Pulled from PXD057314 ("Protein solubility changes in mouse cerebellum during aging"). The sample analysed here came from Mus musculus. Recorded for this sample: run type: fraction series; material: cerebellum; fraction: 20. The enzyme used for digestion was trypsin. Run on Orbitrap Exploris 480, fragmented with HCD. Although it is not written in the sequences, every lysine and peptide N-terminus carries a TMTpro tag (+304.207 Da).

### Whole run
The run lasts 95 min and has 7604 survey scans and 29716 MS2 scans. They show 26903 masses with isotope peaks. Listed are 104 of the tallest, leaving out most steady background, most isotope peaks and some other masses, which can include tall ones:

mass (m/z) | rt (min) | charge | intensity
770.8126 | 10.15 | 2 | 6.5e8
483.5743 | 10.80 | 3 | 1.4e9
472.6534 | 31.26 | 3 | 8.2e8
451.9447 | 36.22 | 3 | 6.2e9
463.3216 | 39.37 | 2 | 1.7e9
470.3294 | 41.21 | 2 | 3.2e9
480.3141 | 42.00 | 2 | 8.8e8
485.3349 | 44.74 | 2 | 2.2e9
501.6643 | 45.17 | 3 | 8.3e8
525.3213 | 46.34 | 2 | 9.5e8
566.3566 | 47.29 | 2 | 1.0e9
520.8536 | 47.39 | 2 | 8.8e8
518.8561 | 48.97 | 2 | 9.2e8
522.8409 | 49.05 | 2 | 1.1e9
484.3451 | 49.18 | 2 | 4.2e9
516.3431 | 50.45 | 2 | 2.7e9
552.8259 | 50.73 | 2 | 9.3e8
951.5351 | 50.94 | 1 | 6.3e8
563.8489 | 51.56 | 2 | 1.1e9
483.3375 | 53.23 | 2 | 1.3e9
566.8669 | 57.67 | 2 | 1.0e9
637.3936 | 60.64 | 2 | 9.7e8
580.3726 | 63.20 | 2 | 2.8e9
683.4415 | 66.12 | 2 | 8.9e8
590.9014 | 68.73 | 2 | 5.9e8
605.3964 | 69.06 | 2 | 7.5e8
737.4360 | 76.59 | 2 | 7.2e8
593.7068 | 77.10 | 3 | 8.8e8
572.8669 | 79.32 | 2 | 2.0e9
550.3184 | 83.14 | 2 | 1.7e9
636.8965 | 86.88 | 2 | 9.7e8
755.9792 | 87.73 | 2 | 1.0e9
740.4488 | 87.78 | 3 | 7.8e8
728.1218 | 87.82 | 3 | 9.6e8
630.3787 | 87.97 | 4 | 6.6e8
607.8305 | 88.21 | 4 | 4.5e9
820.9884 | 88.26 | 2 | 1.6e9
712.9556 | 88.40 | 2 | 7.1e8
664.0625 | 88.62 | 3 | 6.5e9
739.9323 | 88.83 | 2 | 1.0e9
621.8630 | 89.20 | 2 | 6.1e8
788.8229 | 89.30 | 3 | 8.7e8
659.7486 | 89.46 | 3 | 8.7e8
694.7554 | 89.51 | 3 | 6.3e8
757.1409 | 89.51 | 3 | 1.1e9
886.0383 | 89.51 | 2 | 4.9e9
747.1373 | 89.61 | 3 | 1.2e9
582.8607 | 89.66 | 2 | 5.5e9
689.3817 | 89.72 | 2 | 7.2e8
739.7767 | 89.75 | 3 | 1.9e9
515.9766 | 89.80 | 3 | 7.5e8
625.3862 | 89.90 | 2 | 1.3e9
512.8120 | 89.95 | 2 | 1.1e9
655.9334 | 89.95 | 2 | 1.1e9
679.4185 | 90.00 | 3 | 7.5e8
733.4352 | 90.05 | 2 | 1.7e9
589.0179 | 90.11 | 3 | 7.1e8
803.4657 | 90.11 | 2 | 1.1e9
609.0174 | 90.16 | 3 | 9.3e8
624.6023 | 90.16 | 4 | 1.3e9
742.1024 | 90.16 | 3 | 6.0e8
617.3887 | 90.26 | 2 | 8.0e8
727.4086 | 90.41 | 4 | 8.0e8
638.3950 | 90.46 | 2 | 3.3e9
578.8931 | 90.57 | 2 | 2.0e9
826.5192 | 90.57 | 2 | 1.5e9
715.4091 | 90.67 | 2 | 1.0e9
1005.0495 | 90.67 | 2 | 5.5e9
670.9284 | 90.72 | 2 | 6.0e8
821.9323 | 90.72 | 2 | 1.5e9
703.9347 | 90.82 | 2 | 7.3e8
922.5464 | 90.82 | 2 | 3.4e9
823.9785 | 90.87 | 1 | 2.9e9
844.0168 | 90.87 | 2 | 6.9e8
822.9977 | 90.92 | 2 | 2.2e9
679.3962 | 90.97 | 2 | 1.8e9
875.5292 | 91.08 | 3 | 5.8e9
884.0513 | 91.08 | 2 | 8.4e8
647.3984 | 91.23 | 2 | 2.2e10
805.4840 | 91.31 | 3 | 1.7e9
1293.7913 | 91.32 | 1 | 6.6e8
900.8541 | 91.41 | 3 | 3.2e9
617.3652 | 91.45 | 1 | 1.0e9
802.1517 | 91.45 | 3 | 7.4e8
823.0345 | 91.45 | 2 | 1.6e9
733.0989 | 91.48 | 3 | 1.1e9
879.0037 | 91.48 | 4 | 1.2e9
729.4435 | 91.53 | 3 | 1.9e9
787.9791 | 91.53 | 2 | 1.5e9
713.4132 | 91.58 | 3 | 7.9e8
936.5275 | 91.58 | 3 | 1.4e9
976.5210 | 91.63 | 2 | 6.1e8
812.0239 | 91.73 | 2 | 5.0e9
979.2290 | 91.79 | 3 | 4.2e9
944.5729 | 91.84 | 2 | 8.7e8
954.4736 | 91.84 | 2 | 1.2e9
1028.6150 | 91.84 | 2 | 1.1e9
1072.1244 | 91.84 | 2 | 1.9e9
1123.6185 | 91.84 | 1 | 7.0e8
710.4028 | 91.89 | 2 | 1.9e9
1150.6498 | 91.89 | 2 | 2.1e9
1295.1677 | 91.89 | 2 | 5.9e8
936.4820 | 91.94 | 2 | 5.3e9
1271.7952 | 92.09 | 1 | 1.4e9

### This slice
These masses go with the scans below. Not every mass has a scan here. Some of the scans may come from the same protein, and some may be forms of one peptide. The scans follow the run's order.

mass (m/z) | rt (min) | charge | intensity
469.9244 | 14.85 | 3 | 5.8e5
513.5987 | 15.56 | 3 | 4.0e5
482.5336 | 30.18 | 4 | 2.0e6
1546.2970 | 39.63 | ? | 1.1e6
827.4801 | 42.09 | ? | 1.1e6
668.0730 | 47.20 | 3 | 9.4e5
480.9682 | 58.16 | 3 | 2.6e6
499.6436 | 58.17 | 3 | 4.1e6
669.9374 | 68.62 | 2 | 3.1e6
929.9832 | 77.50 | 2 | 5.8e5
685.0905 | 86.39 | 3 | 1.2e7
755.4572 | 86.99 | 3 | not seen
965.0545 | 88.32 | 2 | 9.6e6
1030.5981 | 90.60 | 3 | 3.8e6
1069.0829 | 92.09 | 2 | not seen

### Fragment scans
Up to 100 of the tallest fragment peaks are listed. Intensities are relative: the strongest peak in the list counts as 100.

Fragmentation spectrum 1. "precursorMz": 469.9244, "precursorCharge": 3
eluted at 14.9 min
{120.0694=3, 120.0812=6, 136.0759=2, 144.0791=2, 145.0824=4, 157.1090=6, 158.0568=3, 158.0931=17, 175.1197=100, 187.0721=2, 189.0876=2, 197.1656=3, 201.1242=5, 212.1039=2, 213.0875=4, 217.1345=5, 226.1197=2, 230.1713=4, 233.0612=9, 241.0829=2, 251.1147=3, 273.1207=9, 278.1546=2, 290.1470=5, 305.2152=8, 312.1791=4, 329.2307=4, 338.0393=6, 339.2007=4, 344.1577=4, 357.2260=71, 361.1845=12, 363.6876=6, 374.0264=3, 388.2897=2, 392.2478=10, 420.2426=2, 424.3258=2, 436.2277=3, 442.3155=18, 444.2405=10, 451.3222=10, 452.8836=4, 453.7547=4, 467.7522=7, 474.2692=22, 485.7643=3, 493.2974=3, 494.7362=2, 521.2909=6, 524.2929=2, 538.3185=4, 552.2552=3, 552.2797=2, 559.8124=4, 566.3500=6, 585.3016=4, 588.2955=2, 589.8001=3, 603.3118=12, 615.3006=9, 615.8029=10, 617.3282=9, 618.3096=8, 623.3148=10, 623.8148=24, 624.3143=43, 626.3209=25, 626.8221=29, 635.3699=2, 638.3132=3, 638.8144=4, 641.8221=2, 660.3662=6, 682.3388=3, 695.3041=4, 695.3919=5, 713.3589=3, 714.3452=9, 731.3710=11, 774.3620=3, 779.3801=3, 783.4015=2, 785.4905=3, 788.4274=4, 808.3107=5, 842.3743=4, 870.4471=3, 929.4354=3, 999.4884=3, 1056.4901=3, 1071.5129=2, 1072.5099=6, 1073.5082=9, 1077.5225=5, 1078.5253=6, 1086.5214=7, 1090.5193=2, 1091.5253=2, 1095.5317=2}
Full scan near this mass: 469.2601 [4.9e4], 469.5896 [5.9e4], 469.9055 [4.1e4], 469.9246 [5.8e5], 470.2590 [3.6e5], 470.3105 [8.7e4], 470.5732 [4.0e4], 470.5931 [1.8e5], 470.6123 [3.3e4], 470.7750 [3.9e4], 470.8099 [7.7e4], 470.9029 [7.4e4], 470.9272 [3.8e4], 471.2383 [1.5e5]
Sequence: SERQELADR (99%)
Protein: Spectrin beta chain (Sptbn4, Q8VIE5)
Fragment ions: 157.11 (y(1)-H2O), 158.09 (y(1)-NH3), 175.12 (y(1)), 273.12 (y(2)-NH3), 290.15 (y(2)), 305.22 (cleaved tag), 339.20 (b(3) 2+), 344.16 (y(3)-NH3), 361.18 (y(3)), 392.25 (b(1)), 444.24 (y(7) 2+), 467.75 (b(5) 2+), 474.27 (y(4)), 493.30 (a(2)), 521.29 (b(2)), 524.29 (b(6) 2+), 559.81 (b(7) 2+), 585.30 (y(5)-H2O), 603.31 (y(5)), 617.33 (b(8) 2+), 660.37 (b(3)-NH3), 713.36 (y(6)-H2O), 714.35 (y(6)-NH3), 731.37 (y(6)), 788.43 (b(4)-NH3), 870.45 (y(7)-NH3), 999.49 (y(8)-NH3)

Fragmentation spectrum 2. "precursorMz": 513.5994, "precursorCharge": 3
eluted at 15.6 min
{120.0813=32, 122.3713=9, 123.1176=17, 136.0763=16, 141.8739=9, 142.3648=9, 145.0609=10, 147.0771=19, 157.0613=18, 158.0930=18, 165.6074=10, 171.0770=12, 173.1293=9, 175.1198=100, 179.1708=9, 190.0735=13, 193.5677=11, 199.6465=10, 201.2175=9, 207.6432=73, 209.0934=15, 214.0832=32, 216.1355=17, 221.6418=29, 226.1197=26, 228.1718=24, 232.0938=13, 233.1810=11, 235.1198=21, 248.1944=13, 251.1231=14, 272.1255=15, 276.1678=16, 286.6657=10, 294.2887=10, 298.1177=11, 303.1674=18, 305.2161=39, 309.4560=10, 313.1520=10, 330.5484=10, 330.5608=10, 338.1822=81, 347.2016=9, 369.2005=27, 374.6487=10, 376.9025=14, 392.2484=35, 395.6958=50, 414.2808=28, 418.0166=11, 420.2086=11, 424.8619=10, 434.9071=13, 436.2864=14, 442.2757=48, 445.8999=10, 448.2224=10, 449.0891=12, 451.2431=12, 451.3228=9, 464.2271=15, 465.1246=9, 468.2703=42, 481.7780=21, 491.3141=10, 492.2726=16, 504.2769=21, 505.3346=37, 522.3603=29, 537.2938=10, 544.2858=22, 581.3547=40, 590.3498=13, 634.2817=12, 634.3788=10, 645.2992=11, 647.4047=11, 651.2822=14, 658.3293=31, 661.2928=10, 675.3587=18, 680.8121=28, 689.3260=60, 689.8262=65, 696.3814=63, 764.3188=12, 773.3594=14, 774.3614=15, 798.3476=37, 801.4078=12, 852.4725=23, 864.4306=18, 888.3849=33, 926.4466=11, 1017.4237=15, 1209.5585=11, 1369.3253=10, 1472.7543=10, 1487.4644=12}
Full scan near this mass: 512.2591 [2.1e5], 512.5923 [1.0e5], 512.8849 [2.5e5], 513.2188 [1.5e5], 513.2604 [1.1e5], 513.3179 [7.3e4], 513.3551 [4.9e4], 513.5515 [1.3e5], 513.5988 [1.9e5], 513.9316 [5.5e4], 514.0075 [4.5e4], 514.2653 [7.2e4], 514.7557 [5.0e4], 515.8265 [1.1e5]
Sequence: SLEDDNERTR (90%)
Protein: ERC protein 2 (Erc2, Q6PH08)
Fragment ions: 158.09 (y(1)-NH3), 175.12 (y(1)), 276.17 (y(2)), 305.22 (cleaved tag), 338.18 (y(5) 2+), 392.25 (b(1)), 395.70 (y(6) 2+), 505.33 (b(2)), 544.29 (y(4)-NH3), 634.38 (b(3)), 658.33 (y(5)-NH3), 675.36 (y(5)), 773.36 (y(6)-NH3), 864.43 (b(5)), 888.38 (y(7)-NH3), 1017.42 (y(8)-NH3)

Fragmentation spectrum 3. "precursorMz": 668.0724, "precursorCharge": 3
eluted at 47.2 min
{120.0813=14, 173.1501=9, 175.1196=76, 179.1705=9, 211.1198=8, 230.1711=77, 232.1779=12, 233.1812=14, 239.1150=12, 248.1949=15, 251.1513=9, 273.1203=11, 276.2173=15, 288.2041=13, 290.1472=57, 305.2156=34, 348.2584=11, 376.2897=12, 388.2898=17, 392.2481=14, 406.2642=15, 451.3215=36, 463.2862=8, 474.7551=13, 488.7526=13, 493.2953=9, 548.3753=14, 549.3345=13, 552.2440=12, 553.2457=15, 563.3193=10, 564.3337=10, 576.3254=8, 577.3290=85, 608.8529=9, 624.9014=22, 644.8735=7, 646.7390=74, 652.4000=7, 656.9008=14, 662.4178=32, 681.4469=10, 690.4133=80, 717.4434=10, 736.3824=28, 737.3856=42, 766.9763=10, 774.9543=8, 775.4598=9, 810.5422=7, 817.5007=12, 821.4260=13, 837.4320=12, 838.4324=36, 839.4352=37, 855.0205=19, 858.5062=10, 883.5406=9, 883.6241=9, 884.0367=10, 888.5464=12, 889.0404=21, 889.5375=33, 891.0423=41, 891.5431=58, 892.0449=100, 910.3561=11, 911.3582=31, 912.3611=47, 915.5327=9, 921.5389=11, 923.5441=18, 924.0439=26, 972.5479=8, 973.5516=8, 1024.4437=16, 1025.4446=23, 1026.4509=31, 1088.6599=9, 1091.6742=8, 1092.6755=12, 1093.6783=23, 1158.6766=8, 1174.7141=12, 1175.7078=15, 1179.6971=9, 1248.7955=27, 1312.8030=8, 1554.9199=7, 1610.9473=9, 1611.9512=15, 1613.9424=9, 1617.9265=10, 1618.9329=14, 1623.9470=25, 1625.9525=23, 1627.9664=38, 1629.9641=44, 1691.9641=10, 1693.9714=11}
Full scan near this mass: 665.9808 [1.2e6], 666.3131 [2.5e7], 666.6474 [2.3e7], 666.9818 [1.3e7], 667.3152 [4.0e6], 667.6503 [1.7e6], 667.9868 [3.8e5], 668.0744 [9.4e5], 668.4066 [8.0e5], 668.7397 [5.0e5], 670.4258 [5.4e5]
Sequence: TGNLPANM[+15.9949]KK (90%)
Protein: Receptor-type tyrosine-protein phosphatase alpha (Ptpra, P18052) (or a close relative)
Fragment ions: 305.22 (cleaved tag), 406.26 (b(1)), 451.32 (y(1)), 463.29 (b(2)), 549.33 (a(3)), 577.33 (b(3)), 624.90 (y(6)-CH4SO 2+), 646.74 (prec-CH4SO 3+), 656.90 (y(6) 2+), 662.42 (a(4)), 690.41 (b(4)), 858.51 (b(6)), 883.62 (y(2)), 972.55 (b(7)), 973.55 (b(7) 13C), 1248.80 (y(6)-CH4SO), 1312.80 (y(6))

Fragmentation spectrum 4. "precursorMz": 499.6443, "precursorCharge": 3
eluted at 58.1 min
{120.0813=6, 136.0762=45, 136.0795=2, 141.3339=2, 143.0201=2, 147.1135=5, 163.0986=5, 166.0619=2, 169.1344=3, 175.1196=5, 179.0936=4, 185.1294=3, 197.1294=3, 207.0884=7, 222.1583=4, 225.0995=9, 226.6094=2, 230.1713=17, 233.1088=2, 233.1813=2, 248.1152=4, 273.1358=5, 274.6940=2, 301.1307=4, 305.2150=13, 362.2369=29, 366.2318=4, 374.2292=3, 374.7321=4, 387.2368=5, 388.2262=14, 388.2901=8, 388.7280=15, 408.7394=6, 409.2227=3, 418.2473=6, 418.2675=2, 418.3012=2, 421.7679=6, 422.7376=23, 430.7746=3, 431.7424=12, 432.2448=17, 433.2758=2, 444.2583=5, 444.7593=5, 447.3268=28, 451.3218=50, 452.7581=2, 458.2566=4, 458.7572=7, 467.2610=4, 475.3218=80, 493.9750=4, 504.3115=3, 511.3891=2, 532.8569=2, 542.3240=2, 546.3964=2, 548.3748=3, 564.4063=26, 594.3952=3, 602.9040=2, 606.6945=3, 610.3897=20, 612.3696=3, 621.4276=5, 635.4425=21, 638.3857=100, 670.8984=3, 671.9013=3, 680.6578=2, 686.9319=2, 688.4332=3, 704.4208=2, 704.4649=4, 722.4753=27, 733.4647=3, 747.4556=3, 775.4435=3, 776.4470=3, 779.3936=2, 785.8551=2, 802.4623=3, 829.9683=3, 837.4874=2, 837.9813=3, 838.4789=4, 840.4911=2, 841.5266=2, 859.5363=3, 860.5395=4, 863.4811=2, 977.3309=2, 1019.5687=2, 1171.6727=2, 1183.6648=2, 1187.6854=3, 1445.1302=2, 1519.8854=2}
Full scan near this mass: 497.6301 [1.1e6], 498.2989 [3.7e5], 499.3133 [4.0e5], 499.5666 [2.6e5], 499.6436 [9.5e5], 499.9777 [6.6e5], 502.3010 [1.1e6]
Sequence: GIYHSALK (99%)
Protein: Focadhesin (Focad, A2AKG8)
Fragment ions: 136.08 (Y immonium), 185.13 (internal AL), 207.09 (internal HS-H2O), 225.10 (internal HS), 273.14 (internal YH-CO), 301.13 (internal YH), 305.22 (cleaved tag), 362.24 (b(1)), 388.23 (b(4) 2+), 409.22 (internal HSAL), 422.74 (b(5)-H2O 2+), 431.74 (b(5) 2+), 447.33 (a(2)), 451.32 (y(1)), 458.26 (b(6)-H2O 2+), 467.26 (b(6) 2+), 475.32 (b(2)), 546.40 (y(2)-H2O), 564.41 (y(2)), 610.39 (a(3)), 635.44 (y(3)), 638.39 (b(3)), 704.46 (y(4)-H2O), 722.48 (y(4)), 775.44 (b(4)), 841.53 (y(5)-H2O), 859.54 (y(5)), 860.54 (y(5) 13C)

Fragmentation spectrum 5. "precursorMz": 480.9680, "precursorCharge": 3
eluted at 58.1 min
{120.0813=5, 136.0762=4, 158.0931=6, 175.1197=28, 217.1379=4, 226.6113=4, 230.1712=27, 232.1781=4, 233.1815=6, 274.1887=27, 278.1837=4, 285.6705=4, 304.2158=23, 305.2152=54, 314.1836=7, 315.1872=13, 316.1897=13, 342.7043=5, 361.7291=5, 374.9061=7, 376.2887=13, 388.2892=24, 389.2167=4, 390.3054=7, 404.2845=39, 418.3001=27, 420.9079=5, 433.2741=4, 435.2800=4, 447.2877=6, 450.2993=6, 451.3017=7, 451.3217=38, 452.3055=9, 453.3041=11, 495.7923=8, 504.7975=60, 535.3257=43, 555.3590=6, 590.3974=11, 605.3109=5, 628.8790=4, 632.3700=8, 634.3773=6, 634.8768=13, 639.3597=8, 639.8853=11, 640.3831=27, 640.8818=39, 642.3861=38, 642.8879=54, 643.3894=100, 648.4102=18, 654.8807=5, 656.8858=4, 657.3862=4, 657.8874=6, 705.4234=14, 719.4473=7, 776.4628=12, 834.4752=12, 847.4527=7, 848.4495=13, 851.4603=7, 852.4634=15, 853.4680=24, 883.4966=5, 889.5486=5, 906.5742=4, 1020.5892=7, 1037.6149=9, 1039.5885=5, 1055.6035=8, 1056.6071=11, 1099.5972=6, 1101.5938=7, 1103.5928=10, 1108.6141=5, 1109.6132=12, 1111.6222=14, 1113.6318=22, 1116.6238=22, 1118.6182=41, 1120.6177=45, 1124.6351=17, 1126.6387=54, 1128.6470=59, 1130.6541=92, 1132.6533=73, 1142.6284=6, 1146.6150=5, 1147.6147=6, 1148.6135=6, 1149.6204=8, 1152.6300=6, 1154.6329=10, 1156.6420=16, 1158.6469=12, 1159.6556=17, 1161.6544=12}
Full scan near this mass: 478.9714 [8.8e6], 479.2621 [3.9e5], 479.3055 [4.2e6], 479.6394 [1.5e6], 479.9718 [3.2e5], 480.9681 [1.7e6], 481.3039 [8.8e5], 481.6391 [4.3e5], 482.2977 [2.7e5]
Sequence: VMLADRK (99%)
Protein: Protein kinase C alpha type (Prkca, P20444)
Fragment ions: 304.22 (y(2) 2+), 305.22 (cleaved tag), 361.73 (y(3) 2+), 376.29 (a(1)), 404.28 (b(1)), 451.32 (y(1)), 495.79 (b(6) 2+), 535.33 (b(2)), 590.40 (y(2)-NH3), 648.41 (b(3)), 705.42 (y(3)-NH3), 719.45 (b(4)), 776.46 (y(4)-NH3), 834.48 (b(5)), 889.55 (y(5)-NH3), 906.57 (y(5)), 1020.59 (y(6)-NH3), 1037.61 (y(6))

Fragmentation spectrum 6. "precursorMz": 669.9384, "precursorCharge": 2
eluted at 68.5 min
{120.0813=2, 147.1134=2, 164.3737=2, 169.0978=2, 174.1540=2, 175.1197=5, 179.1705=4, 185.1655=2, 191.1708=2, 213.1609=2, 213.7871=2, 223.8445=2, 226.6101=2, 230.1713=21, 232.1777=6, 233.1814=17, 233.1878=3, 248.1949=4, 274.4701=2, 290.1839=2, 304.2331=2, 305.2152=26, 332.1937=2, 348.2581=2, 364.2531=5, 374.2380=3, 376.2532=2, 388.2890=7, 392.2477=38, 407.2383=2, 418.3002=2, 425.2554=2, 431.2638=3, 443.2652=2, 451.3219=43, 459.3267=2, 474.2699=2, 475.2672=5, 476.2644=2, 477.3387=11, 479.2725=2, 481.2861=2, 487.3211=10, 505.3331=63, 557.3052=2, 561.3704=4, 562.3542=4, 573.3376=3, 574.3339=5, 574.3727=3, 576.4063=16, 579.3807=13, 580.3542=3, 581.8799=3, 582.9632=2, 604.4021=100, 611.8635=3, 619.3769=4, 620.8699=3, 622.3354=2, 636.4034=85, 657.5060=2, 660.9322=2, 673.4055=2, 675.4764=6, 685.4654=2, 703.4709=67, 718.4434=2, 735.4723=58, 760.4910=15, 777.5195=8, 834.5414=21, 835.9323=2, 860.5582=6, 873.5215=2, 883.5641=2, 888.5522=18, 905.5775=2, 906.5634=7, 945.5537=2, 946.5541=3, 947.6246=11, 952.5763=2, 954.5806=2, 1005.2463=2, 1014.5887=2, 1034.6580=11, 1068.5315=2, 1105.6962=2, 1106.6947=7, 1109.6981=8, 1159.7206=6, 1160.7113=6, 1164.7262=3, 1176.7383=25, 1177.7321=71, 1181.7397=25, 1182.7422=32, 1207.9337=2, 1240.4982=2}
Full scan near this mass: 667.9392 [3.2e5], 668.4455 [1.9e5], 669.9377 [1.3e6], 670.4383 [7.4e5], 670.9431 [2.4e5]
Sequence: SLVVGQK (99%)
Protein: Protein-glutamine gamma-glutamyltransferase 2 (Tgm2, P21981)
Fragment ions: 185.17 (internal LV-CO), 213.16 (internal LV), 305.22 (cleaved tag), 364.25 (a(1)), 392.25 (b(1)), 451.32 (y(1)), 477.34 (a(2)), 487.32 (b(2)-H2O), 505.33 (b(2)), 561.37 (y(2)-H2O), 562.35 (y(2)-NH3), 576.41 (a(3)), 579.38 (y(2)), 604.40 (b(3)), 619.38 (y(3)-NH3), 636.40 (y(3)), 660.93 (prec-H2O 2+), 675.48 (a(4)), 685.47 (b(4)-H2O), 703.47 (b(4)), 718.44 (y(4)-NH3), 735.47 (y(4)), 760.49 (b(5)), 834.54 (y(5)), 860.56 (a(6)), 888.55 (b(6)), 947.62 (y(6))

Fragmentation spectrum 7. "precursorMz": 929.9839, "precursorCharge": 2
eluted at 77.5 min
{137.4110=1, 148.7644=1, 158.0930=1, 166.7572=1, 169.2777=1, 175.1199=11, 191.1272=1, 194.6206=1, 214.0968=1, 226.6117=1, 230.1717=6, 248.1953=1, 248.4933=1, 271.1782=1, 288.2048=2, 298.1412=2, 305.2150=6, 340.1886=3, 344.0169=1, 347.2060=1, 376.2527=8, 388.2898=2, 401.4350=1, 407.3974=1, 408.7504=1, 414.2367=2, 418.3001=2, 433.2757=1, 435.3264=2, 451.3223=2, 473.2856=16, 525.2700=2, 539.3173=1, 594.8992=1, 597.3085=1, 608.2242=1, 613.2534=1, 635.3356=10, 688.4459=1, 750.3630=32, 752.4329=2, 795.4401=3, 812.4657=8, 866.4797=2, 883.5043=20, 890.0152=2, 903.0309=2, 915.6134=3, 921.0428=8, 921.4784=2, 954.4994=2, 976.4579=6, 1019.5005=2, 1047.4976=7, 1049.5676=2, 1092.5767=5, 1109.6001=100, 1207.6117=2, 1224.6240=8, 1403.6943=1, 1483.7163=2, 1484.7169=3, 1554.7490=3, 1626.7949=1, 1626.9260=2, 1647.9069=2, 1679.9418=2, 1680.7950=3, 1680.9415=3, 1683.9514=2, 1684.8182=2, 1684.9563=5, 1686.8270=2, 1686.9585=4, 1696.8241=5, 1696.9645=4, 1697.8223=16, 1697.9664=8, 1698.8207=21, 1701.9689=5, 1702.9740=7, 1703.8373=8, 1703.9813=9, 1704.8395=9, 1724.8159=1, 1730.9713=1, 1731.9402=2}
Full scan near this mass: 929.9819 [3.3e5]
Sequence: AGSDDPEAPLEGQLR (95%)
Protein: Disrupted in schizophrenia 1 homolog (Disc1, Q811T9)
Fragment ions: 158.09 (y(1)-NH3), 175.12 (y(1)), 271.18 (y(2)-NH3), 288.20 (y(2)), 298.14 (internal PEA), 305.22 (cleaved tag), 340.19 (internal PLE), 376.25 (b(1)), 433.28 (b(2)), 473.29 (y(4)), 525.27 (internal PLEGQ), 635.34 (b(4)), 750.36 (b(5)), 795.44 (y(7)-NH3), 812.47 (y(7)), 866.48 (y(8)-NH3), 883.50 (y(8)), 976.46 (b(7)), 1019.50 (a(8)), 1047.50 (b(8)), 1092.58 (y(10)-NH3), 1109.60 (y(10)), 1207.61 (y(11)-NH3), 1224.62 (y(11)), 1483.72 (y(14)), 1484.72 (y(14) 13C)

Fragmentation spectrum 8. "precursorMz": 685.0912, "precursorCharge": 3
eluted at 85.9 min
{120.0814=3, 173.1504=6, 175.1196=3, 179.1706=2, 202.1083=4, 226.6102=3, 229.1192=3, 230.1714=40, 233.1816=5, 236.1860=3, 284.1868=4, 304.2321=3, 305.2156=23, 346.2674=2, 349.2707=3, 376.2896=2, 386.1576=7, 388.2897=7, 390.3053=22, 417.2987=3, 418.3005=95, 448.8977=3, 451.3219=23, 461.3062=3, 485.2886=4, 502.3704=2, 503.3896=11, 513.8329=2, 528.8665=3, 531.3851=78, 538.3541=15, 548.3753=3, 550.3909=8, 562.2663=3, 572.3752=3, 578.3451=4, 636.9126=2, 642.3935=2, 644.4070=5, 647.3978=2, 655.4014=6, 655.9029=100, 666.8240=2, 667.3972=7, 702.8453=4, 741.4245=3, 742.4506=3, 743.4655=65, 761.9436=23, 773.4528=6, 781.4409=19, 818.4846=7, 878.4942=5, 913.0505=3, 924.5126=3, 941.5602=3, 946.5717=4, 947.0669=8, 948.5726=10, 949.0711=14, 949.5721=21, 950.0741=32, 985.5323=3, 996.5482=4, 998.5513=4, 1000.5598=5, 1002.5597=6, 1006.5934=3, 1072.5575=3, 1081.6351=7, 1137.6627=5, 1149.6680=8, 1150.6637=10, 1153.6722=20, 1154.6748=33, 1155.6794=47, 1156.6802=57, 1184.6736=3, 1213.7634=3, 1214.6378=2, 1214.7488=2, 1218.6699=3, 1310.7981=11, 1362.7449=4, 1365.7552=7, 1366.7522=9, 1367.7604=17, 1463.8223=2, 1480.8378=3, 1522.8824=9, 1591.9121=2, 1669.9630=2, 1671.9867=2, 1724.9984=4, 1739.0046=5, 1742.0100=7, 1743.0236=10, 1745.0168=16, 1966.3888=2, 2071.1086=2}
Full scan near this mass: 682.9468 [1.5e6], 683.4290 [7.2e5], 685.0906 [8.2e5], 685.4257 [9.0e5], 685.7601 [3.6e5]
Sequence: LIPDPKNESK (99%)
Protein: Protein kinase C alpha type (Prkca, P20444)
Fragment ions: 305.22 (cleaved tag), 390.31 (a(1)), 418.30 (b(1)), 451.32 (y(1)), 503.39 (a(2)), 531.39 (b(2)), 538.35 (y(2)), 636.91 (b(6) 2+), 644.41 (internal PKN), 655.90 (y(6) 2+), 667.40 (y(3)), 743.47 (b(4)), 761.94 (y(8) 2+), 773.45 (internal PKNE), 781.44 (y(4)), 818.48 (y(9) 2+), 985.53 (internal PDPKNE), 1310.80 (y(6)), 1522.88 (y(8))

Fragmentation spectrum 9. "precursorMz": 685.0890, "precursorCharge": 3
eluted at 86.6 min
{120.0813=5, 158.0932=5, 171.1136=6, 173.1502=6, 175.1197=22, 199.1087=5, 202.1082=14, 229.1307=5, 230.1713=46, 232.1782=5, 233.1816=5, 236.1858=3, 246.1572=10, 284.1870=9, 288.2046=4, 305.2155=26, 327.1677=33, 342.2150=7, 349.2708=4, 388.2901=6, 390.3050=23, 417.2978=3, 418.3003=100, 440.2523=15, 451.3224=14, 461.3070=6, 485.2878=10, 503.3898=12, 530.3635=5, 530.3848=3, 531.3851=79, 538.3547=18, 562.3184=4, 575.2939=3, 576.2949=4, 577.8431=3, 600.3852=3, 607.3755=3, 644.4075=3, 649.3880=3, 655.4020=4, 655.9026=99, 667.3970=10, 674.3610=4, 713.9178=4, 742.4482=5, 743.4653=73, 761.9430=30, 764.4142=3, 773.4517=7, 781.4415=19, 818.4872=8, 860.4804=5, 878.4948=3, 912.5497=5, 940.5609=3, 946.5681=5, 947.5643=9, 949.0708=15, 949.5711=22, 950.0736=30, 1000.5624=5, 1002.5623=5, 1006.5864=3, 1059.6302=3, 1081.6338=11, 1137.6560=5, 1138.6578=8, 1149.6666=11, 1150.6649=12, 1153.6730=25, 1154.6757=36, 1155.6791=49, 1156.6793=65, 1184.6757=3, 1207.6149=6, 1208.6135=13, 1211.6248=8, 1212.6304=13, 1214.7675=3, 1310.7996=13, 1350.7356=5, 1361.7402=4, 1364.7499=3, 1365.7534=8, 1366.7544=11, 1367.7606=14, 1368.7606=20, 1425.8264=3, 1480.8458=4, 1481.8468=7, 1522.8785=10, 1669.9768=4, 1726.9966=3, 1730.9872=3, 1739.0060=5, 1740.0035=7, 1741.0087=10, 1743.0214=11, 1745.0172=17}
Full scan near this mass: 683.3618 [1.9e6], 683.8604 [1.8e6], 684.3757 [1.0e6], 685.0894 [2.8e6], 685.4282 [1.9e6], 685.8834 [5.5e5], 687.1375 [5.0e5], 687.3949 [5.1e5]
Same precursor as scan 8. Shared peaks include scan 8's y(2), y(3), y(4), y(6), y(6) 2+, y(8), y(8) 2+ and y(9) 2+.
Sequence: LIPDPKNESK (99%)
Protein: Protein kinase C alpha type (Prkca, P20444)
Fragment ions: 305.22 (cleaved tag), 390.31 (a(1)), 418.30 (b(1)), 451.32 (y(1)), 503.39 (a(2)), 531.39 (b(2)), 538.35 (y(2)), 607.38 (y(5) 2+), 644.41 (internal PKN), 649.39 (y(3)-H2O), 655.90 (y(6) 2+), 667.40 (y(3)), 742.45 (internal PDPK), 743.47 (b(4)), 761.94 (y(8) 2+), 764.41 (y(4)-NH3), 773.45 (internal PKNE), 781.44 (y(4)), 818.49 (y(9) 2+), 860.48 (internal PKNES), 1310.80 (y(6)), 1425.83 (y(7)), 1522.88 (y(8))

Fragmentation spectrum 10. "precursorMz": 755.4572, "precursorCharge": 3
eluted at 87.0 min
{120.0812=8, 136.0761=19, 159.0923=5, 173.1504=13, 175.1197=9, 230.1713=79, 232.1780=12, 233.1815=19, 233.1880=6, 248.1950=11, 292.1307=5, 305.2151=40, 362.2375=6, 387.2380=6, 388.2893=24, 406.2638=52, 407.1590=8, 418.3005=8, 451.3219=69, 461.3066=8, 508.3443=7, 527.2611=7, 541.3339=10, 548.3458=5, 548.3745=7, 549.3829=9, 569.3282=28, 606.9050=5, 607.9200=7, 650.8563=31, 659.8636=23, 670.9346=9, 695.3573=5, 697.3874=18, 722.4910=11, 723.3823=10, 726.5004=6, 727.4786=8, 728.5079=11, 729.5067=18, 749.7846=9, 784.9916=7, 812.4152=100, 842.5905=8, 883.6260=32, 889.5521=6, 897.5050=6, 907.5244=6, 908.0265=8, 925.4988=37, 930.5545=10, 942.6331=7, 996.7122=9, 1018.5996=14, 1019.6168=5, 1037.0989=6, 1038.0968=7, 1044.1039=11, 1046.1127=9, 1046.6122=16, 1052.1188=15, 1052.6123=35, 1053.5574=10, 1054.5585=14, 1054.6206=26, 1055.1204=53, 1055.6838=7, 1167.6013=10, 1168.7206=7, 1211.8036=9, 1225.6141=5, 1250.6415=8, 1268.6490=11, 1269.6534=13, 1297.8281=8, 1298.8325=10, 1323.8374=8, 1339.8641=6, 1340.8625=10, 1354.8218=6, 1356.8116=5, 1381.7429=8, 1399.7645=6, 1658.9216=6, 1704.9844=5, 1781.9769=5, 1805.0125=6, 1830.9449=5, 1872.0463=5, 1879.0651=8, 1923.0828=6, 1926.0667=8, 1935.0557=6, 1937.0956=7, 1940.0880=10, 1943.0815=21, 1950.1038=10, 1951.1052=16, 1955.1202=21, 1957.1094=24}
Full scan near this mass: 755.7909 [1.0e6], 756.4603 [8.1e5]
Sequence: TYQDIQNTIKK (99%)
Protein: DNA-directed RNA polymerase II subunit RPB1 (Polr2a, P08775)
Fragment ions: 136.08 (Y immonium), 305.22 (cleaved tag), 406.26 (b(1)), 407.16 (internal YQD), 451.32 (y(1)), 541.33 (a(2)), 549.38 (y(4) 2+), 569.33 (b(2)), 697.39 (b(3)), 749.78 (prec-NH3 3+), 812.42 (b(4)), 883.63 (y(2)), 897.51 (a(5)), 907.52 (b(10) 2+), 908.03 (b(10) 2+ 13C), 925.50 (b(5)), 996.71 (y(3)), 1053.56 (b(6)), 1167.60 (b(7)), 1211.80 (y(5)), 1250.64 (b(8)-H2O), 1268.65 (b(8)), 1269.65 (b(8) 13C), 1339.86 (y(6)), 1381.74 (b(9))

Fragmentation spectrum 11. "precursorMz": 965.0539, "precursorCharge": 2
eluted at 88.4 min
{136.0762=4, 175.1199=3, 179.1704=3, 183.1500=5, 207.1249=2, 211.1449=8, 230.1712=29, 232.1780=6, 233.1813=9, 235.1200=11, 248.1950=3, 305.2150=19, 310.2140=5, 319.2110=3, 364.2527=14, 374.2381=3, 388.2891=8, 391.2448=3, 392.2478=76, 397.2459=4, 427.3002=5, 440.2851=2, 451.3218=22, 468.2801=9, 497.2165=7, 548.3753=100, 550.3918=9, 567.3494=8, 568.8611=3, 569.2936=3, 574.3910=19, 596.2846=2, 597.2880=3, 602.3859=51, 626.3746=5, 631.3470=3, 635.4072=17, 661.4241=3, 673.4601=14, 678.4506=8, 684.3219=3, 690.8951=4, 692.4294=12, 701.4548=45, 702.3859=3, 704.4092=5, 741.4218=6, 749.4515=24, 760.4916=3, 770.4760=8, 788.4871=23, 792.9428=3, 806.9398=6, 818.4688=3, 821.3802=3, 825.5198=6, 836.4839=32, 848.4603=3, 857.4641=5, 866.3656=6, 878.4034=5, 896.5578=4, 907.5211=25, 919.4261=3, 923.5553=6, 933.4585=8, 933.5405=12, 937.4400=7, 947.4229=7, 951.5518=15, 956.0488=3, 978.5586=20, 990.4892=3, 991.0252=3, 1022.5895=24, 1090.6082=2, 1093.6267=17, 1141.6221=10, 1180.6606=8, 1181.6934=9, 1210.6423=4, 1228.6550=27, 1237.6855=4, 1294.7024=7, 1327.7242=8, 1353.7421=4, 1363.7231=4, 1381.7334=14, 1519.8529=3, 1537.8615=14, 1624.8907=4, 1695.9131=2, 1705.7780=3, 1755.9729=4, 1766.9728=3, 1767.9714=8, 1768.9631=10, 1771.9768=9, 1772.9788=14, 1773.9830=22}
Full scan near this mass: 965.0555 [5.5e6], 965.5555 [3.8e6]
Sequence: SPLVSYAASGGSPK (99%)
Protein: Rho guanine nucleotide exchange factor 26 (Arhgef26, D3YYY8)
Fragment ions: 136.08 (Y immonium), 183.15 (internal PL-CO), 211.14 (internal PL), 305.22 (cleaved tag), 310.21 (internal PLV), 364.25 (a(1)), 392.25 (b(1)), 397.25 (internal PLVS), 451.32 (y(1)), 548.38 (y(2)), 574.39 (a(3)), 602.39 (b(3)), 631.35 (internal PLVSYA), 635.41 (y(3)), 673.46 (a(4)), 692.43 (y(4)), 701.45 (b(4)), 749.45 (y(5)), 760.49 (a(5)), 770.48 (b(5)-H2O), 788.49 (b(5)), 818.47 (y(6)-H2O), 836.48 (y(6)), 907.52 (y(7)), 923.56 (a(6)), 933.54 (b(6)-H2O), 951.55 (b(6)), 956.05 (prec-H2O 2+), 978.56 (y(8)), 1022.59 (b(7)), 1093.63 (b(8)), 1141.62 (y(9)), 1180.66 (b(9)), 1210.64 (y(10)-H2O), 1228.66 (y(10)), 1237.69 (b(10)), 1294.70 (b(11)), 1327.72 (y(11)), 1353.74 (a(12)), 1363.72 (b(12)-H2O), 1381.73 (b(12)), 1519.85 (y(13)-H2O), 1537.86 (y(13))

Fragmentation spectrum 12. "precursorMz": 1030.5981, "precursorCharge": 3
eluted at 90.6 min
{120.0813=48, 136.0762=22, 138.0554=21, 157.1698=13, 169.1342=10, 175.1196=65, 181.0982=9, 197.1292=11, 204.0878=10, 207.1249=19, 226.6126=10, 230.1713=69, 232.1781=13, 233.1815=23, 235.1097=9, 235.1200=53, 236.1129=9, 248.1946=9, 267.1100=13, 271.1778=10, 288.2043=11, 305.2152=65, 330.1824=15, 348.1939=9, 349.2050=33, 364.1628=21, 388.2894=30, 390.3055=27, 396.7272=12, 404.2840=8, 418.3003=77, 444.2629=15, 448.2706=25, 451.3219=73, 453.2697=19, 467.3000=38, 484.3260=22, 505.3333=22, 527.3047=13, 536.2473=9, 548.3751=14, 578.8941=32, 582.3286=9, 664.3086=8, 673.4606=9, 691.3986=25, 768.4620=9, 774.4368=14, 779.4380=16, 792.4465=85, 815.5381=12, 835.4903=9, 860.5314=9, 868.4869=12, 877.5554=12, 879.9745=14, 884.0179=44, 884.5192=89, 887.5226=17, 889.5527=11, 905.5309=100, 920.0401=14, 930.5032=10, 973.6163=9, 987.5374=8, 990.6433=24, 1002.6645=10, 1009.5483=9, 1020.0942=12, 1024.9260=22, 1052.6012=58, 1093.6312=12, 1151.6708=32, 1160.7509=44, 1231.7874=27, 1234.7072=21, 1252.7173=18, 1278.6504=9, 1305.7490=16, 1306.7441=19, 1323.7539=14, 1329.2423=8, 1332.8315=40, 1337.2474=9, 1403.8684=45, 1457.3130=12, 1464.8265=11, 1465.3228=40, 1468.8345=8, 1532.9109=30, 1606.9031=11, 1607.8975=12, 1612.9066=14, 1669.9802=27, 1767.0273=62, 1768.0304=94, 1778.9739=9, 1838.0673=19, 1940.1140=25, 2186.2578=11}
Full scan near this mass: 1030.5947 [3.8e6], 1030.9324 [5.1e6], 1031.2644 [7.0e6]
Sequence: ISGETIFVTAPHEATAGIIGVNRK (99%)
Protein: Clathrin heavy chain 1 (Cltc, Q68FD5)
Fragment ions: 120.08 (F immonium), 207.12 (internal PH-CO), 235.12 (internal PH), 267.11 (internal HE), 305.22 (cleaved tag), 330.18 (internal FVT-H2O), 348.19 (internal FVT), 364.16 (internal PHE), 390.31 (a(1)), 418.30 (b(1)), 451.32 (y(1)), 505.33 (b(2)), 536.25 (internal PHEAT), 691.40 (b(4)), 774.44 (b(5)-H2O), 779.44 (b(12) 2+), 792.45 (b(5)), 835.49 (y(13) 2+), 860.53 (y(5)-NH3), 877.56 (y(5)), 884.02 (y(14) 2+), 884.52 (y(14) 2+ 13C), 887.52 (b(6)-H2O), 905.53 (b(6)), 973.62 (y(6)-NH3), 990.64 (y(6)), 1024.93 (prec-NH3 3+), 1052.60 (b(7)), 1151.67 (b(8)), 1160.75 (y(8)), 1231.79 (y(9)), 1234.71 (b(9)-H2O), 1252.72 (b(9)), 1305.75 (b(10)-H2O), 1306.74 (b(10)-H2O 13C), 1323.75 (b(10)), 1332.83 (y(10)), 1403.87 (y(11)), 1532.91 (y(12)), 1669.98 (y(13)), 1767.03 (y(14)), 1768.03 (y(14) 13C), 1838.07 (y(15))

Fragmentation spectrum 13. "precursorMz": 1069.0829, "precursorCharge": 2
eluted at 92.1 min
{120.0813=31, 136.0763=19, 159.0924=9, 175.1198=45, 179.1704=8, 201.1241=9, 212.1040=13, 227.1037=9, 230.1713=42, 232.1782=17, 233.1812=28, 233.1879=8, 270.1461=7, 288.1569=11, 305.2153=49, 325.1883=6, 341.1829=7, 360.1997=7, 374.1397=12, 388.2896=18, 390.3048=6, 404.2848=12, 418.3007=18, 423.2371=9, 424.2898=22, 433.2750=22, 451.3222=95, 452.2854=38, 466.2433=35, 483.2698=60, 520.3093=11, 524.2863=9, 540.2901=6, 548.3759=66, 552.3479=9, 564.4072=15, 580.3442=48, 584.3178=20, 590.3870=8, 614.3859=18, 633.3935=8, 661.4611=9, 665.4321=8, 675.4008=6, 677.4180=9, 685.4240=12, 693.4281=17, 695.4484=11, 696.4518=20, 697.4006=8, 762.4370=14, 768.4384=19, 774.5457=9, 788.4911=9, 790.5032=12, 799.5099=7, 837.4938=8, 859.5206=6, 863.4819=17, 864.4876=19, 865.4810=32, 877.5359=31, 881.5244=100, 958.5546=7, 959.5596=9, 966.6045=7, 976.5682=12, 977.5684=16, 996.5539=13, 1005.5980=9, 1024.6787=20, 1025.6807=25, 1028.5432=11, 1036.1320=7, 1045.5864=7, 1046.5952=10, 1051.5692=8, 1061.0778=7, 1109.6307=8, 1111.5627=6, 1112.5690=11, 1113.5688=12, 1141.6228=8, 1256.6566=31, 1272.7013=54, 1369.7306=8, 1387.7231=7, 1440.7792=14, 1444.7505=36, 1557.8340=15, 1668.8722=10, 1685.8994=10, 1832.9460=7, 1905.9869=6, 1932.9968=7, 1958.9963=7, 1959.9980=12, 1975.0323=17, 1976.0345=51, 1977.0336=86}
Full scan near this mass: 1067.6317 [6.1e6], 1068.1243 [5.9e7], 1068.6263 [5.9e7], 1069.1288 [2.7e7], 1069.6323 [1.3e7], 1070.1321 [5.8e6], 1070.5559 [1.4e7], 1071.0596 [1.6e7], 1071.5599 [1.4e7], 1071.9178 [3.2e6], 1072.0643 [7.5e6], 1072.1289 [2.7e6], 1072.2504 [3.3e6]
Sequence: FQIGDYLDIAITPPNR (90%)
Protein: Histone deacetylase complex subunit SAP18 (Sap18b, E9Q317)
Fragment ions: 120.08 (F immonium), 136.08 (Y immonium), 175.12 (y(1)), 212.10 (internal PN), 305.22 (cleaved tag), 424.29 (a(1)), 452.29 (b(1)), 466.24 (y(4)-NH3), 483.27 (y(4)), 552.35 (a(2)), 580.34 (b(2)), 584.32 (y(5)), 665.43 (a(3)), 693.43 (b(3)), 697.40 (y(6)), 768.44 (y(7)), 865.48 (b(5)), 881.52 (y(8)), 996.55 (y(9)), 1028.54 (b(6)), 1109.63 (y(10)), 1141.62 (b(7)), 1256.66 (b(8)), 1272.70 (y(11)), 1369.73 (b(9)), 1387.72 (y(12)), 1440.78 (b(10)), 1444.75 (y(13)), 1557.83 (y(14)), 1668.87 (y(15)-NH3), 1685.90 (y(15))

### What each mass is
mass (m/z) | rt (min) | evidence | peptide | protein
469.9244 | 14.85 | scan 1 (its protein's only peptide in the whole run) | SERQELADR | Sptbn4 (rests on one peptide)
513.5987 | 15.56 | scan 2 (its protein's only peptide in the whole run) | SLEDDNERTR | Erc2 (rests on one peptide)
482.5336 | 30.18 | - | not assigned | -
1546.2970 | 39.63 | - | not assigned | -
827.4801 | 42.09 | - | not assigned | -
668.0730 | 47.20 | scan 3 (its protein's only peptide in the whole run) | TGNLPANM[+15.9949]KK | Ptpra (or a close relative) (rests on one peptide)
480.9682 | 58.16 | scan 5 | VMLADRK | Prkca
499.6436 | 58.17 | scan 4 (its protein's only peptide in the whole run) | GIYHSALK | Focad (rests on one peptide)
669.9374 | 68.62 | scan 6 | SLVVGQK | Tgm2
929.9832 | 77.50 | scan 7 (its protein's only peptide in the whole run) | AGSDDPEAPLEGQLR | Disc1 (rests on one peptide)
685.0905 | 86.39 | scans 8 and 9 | LIPDPKNESK | Prkca
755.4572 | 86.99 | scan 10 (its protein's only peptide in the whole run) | TYQDIQNTIKK | Polr2a (rests on one peptide)
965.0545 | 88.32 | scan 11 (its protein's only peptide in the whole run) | SPLVSYAASGGSPK | Arhgef26 (rests on one peptide)
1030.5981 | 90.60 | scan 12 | ISGETIFVTAPHEATAGIIGVNRK | Cltc
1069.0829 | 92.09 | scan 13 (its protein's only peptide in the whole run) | FQIGDYLDIAITPPNR | Sap18b (rests on one peptide)

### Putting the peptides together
- Scans 5, 8 and 9: 2 peptides of Protein kinase C alpha type (Prkca, P20444). These scans cover residues 200-209 and 353-359 of its 672 residues.